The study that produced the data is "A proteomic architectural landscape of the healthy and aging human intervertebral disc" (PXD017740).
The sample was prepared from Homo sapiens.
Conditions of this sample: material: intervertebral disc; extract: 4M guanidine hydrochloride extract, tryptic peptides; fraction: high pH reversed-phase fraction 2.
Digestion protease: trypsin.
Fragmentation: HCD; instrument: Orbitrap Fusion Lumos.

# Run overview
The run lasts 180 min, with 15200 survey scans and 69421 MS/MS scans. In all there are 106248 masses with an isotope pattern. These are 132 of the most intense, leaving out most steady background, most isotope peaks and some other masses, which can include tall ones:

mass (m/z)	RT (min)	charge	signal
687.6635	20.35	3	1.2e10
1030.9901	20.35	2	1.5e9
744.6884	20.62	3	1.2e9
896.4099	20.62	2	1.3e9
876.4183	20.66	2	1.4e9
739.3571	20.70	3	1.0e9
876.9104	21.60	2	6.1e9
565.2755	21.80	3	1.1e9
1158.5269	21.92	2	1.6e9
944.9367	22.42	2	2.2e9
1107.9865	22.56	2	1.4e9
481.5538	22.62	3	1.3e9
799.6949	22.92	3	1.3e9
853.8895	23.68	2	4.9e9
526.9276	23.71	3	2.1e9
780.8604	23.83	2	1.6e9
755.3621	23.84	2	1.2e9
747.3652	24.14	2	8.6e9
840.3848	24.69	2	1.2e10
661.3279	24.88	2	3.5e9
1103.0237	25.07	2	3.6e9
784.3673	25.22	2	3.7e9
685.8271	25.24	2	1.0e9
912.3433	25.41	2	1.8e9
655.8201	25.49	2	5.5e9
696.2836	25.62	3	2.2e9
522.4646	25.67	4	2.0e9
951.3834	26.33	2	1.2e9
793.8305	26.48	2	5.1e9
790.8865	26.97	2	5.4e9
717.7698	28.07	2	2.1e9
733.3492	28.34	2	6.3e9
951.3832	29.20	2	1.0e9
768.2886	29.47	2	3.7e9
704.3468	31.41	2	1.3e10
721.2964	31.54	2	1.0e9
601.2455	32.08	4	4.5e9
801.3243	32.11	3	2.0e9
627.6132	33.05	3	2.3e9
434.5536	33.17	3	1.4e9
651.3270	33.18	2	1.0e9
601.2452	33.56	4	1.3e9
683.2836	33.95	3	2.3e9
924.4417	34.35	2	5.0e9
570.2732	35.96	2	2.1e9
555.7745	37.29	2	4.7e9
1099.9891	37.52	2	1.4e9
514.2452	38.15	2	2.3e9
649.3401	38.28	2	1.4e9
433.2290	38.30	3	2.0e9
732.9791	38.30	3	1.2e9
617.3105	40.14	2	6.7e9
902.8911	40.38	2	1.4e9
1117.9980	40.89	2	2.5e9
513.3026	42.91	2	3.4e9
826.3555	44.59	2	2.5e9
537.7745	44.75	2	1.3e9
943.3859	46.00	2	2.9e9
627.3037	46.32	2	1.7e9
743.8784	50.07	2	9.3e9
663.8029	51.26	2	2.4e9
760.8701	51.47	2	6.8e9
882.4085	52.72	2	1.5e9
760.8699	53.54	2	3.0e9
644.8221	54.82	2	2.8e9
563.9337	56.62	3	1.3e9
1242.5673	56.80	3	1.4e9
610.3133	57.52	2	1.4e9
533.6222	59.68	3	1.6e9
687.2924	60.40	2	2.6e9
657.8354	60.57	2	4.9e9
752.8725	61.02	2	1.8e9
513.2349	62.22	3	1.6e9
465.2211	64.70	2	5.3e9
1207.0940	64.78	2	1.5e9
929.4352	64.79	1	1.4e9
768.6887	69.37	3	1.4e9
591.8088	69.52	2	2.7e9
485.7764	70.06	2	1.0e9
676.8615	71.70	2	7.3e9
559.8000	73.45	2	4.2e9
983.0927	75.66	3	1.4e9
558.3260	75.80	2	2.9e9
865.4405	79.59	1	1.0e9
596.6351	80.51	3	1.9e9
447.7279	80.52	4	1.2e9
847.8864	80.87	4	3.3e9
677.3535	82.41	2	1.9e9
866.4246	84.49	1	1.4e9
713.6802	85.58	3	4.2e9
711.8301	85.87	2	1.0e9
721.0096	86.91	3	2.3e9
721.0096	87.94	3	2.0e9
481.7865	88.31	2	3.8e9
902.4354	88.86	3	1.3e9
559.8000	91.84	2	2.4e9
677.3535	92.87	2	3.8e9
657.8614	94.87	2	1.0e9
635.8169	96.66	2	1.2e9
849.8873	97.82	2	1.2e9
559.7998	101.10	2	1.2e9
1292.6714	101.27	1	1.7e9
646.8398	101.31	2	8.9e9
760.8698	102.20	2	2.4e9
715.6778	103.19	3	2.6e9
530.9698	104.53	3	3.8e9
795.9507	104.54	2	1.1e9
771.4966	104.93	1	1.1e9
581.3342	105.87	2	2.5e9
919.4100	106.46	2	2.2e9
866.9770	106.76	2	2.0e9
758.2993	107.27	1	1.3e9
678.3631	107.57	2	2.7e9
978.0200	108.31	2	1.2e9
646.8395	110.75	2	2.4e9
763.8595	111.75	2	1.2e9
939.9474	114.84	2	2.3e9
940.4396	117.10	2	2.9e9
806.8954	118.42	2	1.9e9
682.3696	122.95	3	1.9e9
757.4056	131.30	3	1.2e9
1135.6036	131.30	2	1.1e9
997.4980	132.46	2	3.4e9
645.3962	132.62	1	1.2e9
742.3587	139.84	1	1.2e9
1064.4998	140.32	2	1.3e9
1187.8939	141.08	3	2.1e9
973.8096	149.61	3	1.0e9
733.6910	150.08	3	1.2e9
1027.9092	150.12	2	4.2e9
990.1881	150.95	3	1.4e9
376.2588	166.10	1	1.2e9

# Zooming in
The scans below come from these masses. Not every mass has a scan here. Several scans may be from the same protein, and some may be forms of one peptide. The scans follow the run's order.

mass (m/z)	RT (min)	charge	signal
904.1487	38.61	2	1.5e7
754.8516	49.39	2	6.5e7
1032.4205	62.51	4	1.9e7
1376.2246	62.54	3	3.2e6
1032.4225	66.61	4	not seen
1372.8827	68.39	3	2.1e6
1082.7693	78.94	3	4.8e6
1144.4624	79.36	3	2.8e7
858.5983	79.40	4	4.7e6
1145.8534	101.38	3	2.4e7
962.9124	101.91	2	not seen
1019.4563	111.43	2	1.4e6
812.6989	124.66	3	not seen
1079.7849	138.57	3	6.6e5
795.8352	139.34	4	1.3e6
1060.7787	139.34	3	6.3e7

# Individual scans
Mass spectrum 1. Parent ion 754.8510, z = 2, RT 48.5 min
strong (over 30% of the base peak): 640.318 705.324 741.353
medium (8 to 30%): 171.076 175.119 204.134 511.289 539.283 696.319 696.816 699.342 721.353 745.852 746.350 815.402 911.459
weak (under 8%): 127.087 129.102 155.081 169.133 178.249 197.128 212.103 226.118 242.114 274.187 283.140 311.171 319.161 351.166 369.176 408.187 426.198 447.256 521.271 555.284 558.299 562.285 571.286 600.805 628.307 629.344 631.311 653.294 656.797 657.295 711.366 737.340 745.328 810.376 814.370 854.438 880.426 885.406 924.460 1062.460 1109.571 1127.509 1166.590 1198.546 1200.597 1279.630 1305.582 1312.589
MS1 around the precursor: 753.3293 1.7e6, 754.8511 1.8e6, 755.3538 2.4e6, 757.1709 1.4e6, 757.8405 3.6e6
Explained peaks: y1-H2O (129.102); a2 (169.133); b2 (197.128); y2 (204.134); PNA internal (283.140); b3 (311.171); y3 (319.161); y4 (447.256); y5 (562.285); b12^2 (653.294); y12^2 (656.797); y12^2 isotope (657.295); y13-H2O^2 (696.319); y13-NH3^2 (696.816); y6 (699.342); y13^2 (705.324); parent-H2O^2 (745.852); parent-NH3^2 (746.350); b8 (810.376); y7 (814.370); y8 (885.406); b10 (1062.460); y10 (1127.509); y11 (1198.546); b12 (1305.582); y12 (1312.589)
Candidates, best first:
#1 VPNANQADHDKDGK: 90%

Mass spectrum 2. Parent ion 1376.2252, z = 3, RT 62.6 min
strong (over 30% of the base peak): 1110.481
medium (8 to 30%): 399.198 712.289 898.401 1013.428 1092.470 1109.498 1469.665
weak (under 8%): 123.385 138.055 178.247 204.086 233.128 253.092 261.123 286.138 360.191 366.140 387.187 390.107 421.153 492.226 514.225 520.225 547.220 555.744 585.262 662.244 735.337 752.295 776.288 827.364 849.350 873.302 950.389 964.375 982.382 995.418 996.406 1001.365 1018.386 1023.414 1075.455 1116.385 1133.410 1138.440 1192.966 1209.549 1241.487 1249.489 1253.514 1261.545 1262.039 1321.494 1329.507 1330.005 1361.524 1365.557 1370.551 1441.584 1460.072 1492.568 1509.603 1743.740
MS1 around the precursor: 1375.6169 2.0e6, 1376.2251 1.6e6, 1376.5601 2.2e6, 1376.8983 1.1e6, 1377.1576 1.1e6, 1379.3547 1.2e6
Explained peaks: PY-CO internal (233.128); DH internal (253.092); PY internal (261.123); b3 (286.138); PYV internal (360.191); b4 (387.187); C(+57.02)DN internal (390.107); y3 (399.198); C(+57.02)PY internal (421.153); y4 (514.225); C(+57.02)PYV internal (520.225); b5 (547.220); y10^2 (555.744); y5 (585.262); b6 (662.244); y13^2 (735.337); b7 (776.288); y7 (827.364); b8-NH3 (873.302); y8 (898.401); b17^2 (964.375); y9-H2O (995.418); y9-NH3 (996.406); b9-NH3 (1001.365); y9 (1013.428); b9 (1018.386); y10-H2O (1092.470); y10 (1110.481); b10-NH3 (1116.385); b10 (1133.410); y11 (1209.549); b22^2 (1249.489); y22^2 (1261.545); y22^2 isotope (1262.039); b23^2 (1329.507); b23^2 isotope (1330.005); b12 (1361.524); parent-NH3^3 (1370.551); y13 (1469.665); y15 (1743.740)
Candidates, best first:
#1 IGDTC(+57.02)DNNQDIDEDGHQNNLDNC(+57.02)PYVPN(+0.98)ANQADHDK: 98%

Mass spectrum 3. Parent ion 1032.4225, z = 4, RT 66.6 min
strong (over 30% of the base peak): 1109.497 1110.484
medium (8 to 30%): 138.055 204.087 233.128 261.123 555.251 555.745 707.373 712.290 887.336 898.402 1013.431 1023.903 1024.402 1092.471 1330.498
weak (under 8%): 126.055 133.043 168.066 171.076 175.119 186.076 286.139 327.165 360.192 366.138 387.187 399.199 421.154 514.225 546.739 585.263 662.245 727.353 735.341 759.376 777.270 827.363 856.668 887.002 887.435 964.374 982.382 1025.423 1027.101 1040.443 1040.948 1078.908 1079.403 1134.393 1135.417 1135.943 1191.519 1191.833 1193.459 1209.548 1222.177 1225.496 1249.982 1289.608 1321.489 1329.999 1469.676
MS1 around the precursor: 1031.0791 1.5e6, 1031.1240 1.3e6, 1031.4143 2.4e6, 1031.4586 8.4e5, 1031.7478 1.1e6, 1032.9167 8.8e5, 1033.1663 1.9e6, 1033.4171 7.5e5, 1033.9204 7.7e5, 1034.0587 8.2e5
The same neutral mass as scan 2, in a different charge state, but 4 min later. The peaks in common include that scan's y7, y8, y9, y10, y10^2, y11, y13 and y13^2.
Explained peaks: imm C(cam) (133.043); PY-CO internal (233.128); PY internal (261.123); b3 (286.139); PYV internal (360.192); b4 (387.187); y3 (399.199); C(+57.02)PY internal (421.154); y4 (514.225); y10-H2O^2 (546.739); y10^2 (555.745); y5 (585.263); b6 (662.245); y13^2 (735.341); y7 (827.363); y8 (898.402); b17^2 (964.374); y9 (1013.431); y10-H2O (1092.471); y10 (1110.484); y11 (1209.548); y13 (1469.676)
Candidates, best first:
#1 IGDTC(+57.02)DNNQDIDEDGHQNNLDNC(+57.02)PYVPN(+0.98)ANQADHDK: 85%
#2 another sequence or form: 15%

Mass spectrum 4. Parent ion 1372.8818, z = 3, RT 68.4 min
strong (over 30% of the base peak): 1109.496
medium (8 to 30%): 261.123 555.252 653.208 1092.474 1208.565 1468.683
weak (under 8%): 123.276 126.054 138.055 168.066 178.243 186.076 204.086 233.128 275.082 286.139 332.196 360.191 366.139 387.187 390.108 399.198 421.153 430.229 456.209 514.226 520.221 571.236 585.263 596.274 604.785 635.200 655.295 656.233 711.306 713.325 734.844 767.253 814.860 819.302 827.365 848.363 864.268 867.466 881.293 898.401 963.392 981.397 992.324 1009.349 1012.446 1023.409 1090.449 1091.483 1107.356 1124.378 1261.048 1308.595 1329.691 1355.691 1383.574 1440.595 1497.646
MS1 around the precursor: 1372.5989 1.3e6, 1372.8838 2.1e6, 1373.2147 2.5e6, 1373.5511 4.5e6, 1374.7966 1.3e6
Relative to scan 2, this peptide measures about 10.03 Da lighter. Shared peaks include scan 2's b3, b4, y3, y4, y5, y7 and y8.
Explained peaks: PY-CO internal (233.128); PY internal (261.123); NC(+57.02) internal (275.082); b3 (286.139); PYV internal (360.191); b4 (387.187); DNC(+57.02) internal (390.108); y3 (399.198); C(+57.02)PY internal (421.153); y4 (514.226); C(+57.02)PYV internal (520.221); y10^2 (555.252); y5 (585.263); y11-NH3^2 (596.274); y11^2 (604.785); b6-H2O (635.200); b6 (653.208); y6 (713.325); y13^2 (734.844); b7 (767.253); y14^2 (814.860); y7 (827.365); b8-NH3 (864.268); b8 (881.293); y8 (898.401); b9-NH3 (992.324); b9 (1009.349); y9 (1012.446); y10-H2O (1091.483); y10-NH3 (1092.474); b10-NH3 (1107.356); y10 (1109.496); b10 (1124.378); y11 (1208.565); y22^2 (1261.048); y25^2 (1440.595); y13 (1468.683)
Candidates, best first:
#1 IGDTC(+47.98)DNNQDIDEDGHQNNLDNC(+57.02)PYVPNANQADHDK: 85%
#2 another sequence or form: 15%

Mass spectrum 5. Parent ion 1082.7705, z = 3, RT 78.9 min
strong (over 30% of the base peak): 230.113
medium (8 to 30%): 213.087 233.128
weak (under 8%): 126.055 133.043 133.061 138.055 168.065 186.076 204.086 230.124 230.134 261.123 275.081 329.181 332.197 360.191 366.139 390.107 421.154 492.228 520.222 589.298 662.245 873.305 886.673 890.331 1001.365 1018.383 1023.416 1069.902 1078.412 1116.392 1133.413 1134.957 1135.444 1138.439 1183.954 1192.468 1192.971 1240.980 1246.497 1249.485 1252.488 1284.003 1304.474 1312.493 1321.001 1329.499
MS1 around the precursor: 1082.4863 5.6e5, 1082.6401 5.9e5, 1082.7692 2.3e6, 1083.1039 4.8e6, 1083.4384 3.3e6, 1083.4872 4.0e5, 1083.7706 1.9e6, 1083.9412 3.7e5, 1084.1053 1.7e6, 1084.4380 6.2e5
Against scan 2, the neutral mass is about 880.36 Da lighter. Shared peaks include that scan's b6, b9, b10, b22^2 and b23^2. Shifted by that mass: that scan's y9 to 133.061 (y1 here), y10 to 230.113 (y2 here), y11 to 329.181 (y3 here), y13 to 589.298 (y5 here).
Explained peaks: imm C(cam) (133.043); y1 (133.061); y2-NH3 (213.087); y2 (230.113); PY-CO internal (233.128); PY internal (261.123); NC(+57.02) internal (275.081); y3 (329.181); PYV internal (360.191); C(+57.02)DN internal (390.107); C(+57.02)PY internal (421.154); C(+57.02)PYV internal (520.222); y5 (589.298); b6 (662.245); b8-NH3 (873.305); b8 (890.331); b9-NH3 (1001.365); b9 (1018.383); b19-NH3^2 (1069.902); b19^2 (1078.412); b10-NH3 (1116.392); b10 (1133.413); b20^2 (1134.957); b21-NH3^2 (1183.954); b21^2 (1192.468); b21^2 isotope (1192.971); b22-NH3^2 (1240.980); b11 (1246.497); b22^2 (1249.485); b23-NH3^2 (1321.001); b23^2 (1329.499)
Candidates, best first:
#1 IGDTC(+57.02)DNNQDIDEDGHQNNLDNC(+57.02)PYVPN: 90%

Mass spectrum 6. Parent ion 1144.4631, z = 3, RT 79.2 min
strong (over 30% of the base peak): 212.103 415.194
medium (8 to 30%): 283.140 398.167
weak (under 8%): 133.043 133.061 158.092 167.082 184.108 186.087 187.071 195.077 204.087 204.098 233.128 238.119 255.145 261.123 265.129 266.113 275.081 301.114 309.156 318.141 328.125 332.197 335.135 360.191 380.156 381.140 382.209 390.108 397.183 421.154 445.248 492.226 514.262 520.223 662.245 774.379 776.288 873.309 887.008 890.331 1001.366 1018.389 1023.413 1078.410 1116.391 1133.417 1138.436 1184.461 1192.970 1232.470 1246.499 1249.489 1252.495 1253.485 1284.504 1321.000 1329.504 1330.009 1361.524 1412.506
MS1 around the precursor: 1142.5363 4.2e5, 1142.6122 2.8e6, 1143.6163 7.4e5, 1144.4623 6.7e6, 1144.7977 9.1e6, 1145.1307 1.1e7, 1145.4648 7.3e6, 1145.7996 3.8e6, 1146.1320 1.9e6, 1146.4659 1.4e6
Against scan 5, this peptide measures about 185.08 Da heavier. Recurring here: scan 5's b8, b9, b10, b11, b19^2, b22^2, b23^2 and y1. Shifted by that mass: scan 5's y2 to 415.194 (y4 here), y3 to 514.262 (y5 here), y5 to 774.379 (y7 here).
Explained peaks: imm C(cam) (133.043); y1 (133.061); PN-CO internal (184.108); y2-H2O (186.087); y2-NH3 (187.071); y2 (204.098); PN internal (212.103); PY-CO internal (233.128); PY internal (261.123); NC(+57.02) internal (275.081); PNA internal (283.140); y3-NH3 (301.114); y3 (318.141); PYV internal (360.191); VPNA internal (382.209); C(+57.02)DN internal (390.108); y4-H2O (397.183); y4-NH3 (398.167); y4 (415.194); C(+57.02)PY internal (421.154); y5 (514.262); C(+57.02)PYV internal (520.223); b6 (662.245); y7 (774.379); b7 (776.288); b8-NH3 (873.309); b8 (890.331); b9-NH3 (1001.366); b9 (1018.389); b19^2 (1078.410); b10-NH3 (1116.391); b10 (1133.417); b11 (1246.499); b22^2 (1249.489); b23-NH3^2 (1321.000); b23^2 (1329.504); b23^2 isotope (1330.009); b12 (1361.524)
Candidates, best first:
#1 IGDTC(+57.02)DNNQDIDEDGHQNNLDNC(+57.02)PYVPNAN: 99%

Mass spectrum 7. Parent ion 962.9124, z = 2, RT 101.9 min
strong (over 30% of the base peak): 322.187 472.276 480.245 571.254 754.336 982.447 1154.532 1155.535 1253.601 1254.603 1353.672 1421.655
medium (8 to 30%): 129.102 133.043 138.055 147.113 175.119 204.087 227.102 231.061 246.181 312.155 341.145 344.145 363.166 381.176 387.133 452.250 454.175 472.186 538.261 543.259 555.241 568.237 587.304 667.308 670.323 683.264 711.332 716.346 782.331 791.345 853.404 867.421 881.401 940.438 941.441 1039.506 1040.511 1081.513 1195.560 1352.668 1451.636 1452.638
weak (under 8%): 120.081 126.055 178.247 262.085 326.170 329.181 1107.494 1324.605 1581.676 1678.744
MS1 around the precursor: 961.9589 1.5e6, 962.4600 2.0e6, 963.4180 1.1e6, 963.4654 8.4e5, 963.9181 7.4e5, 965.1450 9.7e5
Explained peaks: imm F (120.081); imm C(cam) (133.043); y1 (175.119); b2 (231.061); y2 (322.187); PEN internal (341.145); b3 (344.145); C(+57.02)PE internal (387.133); y4 (538.261); PENVD internal (555.241); y5 (667.308); y12^2 (711.332); y6 (754.336); y13^2 (791.345); y7 (867.421); y8 (982.447); y9 (1081.513); y10 (1195.560); y11 (1324.605); y12 (1421.655); y13 (1581.676)
Candidates, best first:
#1 DDIC(+57.02)PENVDISETDFR: 99%

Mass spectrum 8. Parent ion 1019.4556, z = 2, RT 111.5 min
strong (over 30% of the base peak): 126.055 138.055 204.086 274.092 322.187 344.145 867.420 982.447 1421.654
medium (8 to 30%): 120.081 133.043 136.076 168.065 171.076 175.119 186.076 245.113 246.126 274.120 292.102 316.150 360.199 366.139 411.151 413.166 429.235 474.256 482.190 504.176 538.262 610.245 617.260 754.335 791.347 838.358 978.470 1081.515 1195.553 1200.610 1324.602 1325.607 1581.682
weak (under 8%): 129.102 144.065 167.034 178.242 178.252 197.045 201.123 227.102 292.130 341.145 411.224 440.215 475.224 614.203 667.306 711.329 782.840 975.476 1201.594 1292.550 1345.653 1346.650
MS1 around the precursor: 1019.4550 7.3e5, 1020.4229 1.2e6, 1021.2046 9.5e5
Compared with scan 7, this peptide measures about 113.09 Da heavier. Shared peaks include scan 7's y8, y9, y10, y11, y12, y12^2, y13 and y13^2. Moved by the same mass: scan 7's b2 to 344.145 (b3 here).
Explained peaks: imm F (120.081); imm C(cam) (133.043); y1 (175.119); a2 (201.123); PE internal (227.102); IC(+57.02)-CO internal (246.126); IC(+57.02) internal (274.120); a3 (316.150); y2 (322.187); PEN internal (341.145); b3 (344.145); PENV internal (440.215); DDIC(+57.02) internal (504.176); y4 (538.262); b5 (617.260); y5 (667.306); y12^2 (711.329); y6 (754.335); y13^2 (791.347); y7 (867.420); y8 (982.447); y9 (1081.515); y10 (1195.553); y11 (1324.602); y11 isotope (1325.607); y12 (1421.654); y13 (1581.682)
Candidates, best first:
#1 IDDIC(+57.02)PENVDISETDFR: 99%

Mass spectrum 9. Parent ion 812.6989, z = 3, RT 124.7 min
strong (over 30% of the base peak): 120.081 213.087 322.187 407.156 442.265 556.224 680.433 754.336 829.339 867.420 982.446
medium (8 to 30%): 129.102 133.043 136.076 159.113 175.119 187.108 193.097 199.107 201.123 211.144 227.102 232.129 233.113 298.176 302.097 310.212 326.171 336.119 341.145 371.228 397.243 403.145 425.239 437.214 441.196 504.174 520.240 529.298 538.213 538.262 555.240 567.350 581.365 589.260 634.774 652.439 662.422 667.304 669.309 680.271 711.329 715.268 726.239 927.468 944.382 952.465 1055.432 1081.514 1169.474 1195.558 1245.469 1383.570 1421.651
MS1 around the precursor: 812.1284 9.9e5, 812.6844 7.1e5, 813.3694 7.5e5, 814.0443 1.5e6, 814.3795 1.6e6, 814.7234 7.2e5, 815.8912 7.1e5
Compared with scan 8, the neutral mass is about 398.18 Da heavier. Recurring here: that scan's y5, y6, y7, y8, y9, y10, y12 and y12^2.
Explained peaks: imm F (120.081); imm C(cam) (133.043); a2 (159.113); y1 (175.119); b2 (187.108); y2 (322.187); PDI internal (326.171); PEN internal (341.145); VPDI internal (425.239); y3 (437.214); PDID internal (441.196); DDIC(+57.02) internal (504.174); y4 (538.262); PENVD internal (555.240); PDIDD internal (556.224); y5 (667.304); PDIDDI internal (669.309); y12^2 (711.329); y6 (754.336); y7 (867.420); y8 (982.446); y9 (1081.514); y10 (1195.558); y12 (1421.651)
Candidates, best first:
#1 SVPDIDDIC(+57.02)PENVDISETDFR: 99%

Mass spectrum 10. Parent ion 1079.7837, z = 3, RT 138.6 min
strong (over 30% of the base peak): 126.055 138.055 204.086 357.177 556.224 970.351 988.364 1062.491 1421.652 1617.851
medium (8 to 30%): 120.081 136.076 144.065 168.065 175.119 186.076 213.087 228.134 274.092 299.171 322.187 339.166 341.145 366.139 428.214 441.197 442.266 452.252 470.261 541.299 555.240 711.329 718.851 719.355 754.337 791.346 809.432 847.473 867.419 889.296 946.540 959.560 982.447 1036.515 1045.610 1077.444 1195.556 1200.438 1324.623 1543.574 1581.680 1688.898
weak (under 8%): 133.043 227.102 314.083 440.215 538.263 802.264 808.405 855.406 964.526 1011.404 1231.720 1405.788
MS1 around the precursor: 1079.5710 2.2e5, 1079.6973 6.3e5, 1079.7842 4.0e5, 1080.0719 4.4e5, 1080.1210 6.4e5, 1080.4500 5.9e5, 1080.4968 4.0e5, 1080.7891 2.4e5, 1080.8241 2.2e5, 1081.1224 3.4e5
Explained peaks: imm F (120.081); imm C(cam) (133.043); y1 (175.119); y2 (322.187); PEN internal (341.145); PENV internal (440.215); PDID internal (441.197); y4 (538.263); PENVD internal (555.240); PDIDD internal (556.224); y12^2 (711.329); y6 (754.337); y13^2 (791.346); b6 (802.264); y7 (867.419); b7 (889.296); b8-H2O (970.351); y8 (982.447); b8 (988.364); y10 (1195.556); b10 (1200.438); y12 (1421.652); b13 (1543.574); y13 (1581.680)
Candidates, best first:
#1 DDFDH(+57.02)DSVPDIDDIC(+57.02)PENVDISETDFR: 45%
#2 (+57.02)-DDFDHDSVPDIDDIC(+57.02)PENVDISETDFR: 15%
#3 another sequence or form: 40%

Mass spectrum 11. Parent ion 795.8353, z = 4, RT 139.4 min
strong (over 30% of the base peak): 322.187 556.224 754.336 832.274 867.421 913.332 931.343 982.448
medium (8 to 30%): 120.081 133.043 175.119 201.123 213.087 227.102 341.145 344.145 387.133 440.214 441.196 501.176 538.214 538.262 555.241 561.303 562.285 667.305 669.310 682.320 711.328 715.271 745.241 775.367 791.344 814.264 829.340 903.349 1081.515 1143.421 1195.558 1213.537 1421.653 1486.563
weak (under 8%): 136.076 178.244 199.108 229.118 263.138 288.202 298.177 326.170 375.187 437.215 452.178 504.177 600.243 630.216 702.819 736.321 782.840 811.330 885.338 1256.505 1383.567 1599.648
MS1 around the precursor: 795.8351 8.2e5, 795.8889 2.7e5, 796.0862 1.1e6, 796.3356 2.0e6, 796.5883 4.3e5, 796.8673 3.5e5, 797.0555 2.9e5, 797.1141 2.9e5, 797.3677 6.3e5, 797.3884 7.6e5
Relative to scan 9, the neutral mass is about 744.24 Da heavier. The peaks in common include that scan's y5, y6, y7, y8, y9, y10, y12 and y12^2. Shifted by that mass: that scan's b2 to 931.343 (b8 here).
Explained peaks: imm F (120.081); imm C(cam) (133.043); y1 (175.119); PE-CO internal (199.108); IS internal (201.123); PD internal (213.087); PE internal (227.102); DI internal (229.118); y2 (322.187); PDI internal (326.170); PEN internal (341.145); DID internal (344.145); C(+57.02)PE internal (387.133); y3 (437.215); PENV internal (440.214); PDID internal (441.196); C(+57.02)PEN internal (501.176); DDIC(+57.02) internal (504.177); y4 (538.262); PENVD internal (555.241); PDIDD internal (556.224); b5 (630.216); y5 (667.305); PDIDDI internal (669.310); y12-NH3^2 (702.819); y12^2 (711.328); y6-H2O (736.321); b6 (745.241); y6 (754.336); y13-NH3^2 (782.840); y13^2 (791.344); b7-H2O (814.264); b7 (832.274); y7 (867.421); a8 (903.349); b8-H2O (913.332); b8 (931.343); y8 (982.448); y9 (1081.515); b10 (1143.421); y10 (1195.558); b11 (1256.505); y12 (1421.653); b13 (1486.563); b14 (1599.648)
Candidates, best first:
#1 DDFDHDSVPDIDDIC(+57.02)PENVDISETDFR: 99%

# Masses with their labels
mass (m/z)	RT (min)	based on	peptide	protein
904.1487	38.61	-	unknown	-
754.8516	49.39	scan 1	VPNANQADHDKDGK	THBS1
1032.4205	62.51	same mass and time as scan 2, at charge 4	IGDTC(+57.02)DNNQDIDEDGHQNNLDNC(+57.02)PYVPN(+0.98)ANQADHDK	THBS1
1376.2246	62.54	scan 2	IGDTC(+57.02)DNNQDIDEDGHQNNLDNC(+57.02)PYVPN(+0.98)ANQADHDK	THBS1
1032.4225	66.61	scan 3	IGDTC(+57.02)DNNQDIDEDGHQNNLDNC(+57.02)PYVPN(+0.98)ANQADHDK	THBS1
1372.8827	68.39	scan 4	IGDTC(+47.98)DNNQDIDEDGHQNNLDNC(+57.02)PYVPNANQADHDK	THBS1
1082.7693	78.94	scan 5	IGDTC(+57.02)DNNQDIDEDGHQNNLDNC(+57.02)PYVPN	THBS1
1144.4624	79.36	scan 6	IGDTC(+57.02)DNNQDIDEDGHQNNLDNC(+57.02)PYVPNAN	THBS1
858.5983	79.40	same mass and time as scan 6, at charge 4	IGDTC(+57.02)DNNQDIDEDGHQNNLDNC(+57.02)PYVPNAN	THBS1
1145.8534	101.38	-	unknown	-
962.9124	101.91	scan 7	DDIC(+57.02)PENVDISETDFR	THBS1
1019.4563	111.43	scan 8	IDDIC(+57.02)PENVDISETDFR	THBS1
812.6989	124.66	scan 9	SVPDIDDIC(+57.02)PENVDISETDFR	THBS1
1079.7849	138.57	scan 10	DDFDH(+57.02)DSVPDIDDIC(+57.02)PENVDISETDFR (only a guess)	THBS1, if the peptide is right
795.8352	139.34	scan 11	DDFDHDSVPDIDDIC(+57.02)PENVDISETDFR	THBS1
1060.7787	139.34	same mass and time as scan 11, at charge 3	DDFDHDSVPDIDDIC(+57.02)PENVDISETDFR	THBS1

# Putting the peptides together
- Scans 1, 2, 3, 4, 5, 6, 7, 8, 9 and 11: 8 peptides of Thrombospondin-1 (THBS1, P07996). These scans cover residues 852-890 and 932-958 of its 1170 residues. Scan 10 may belong here too.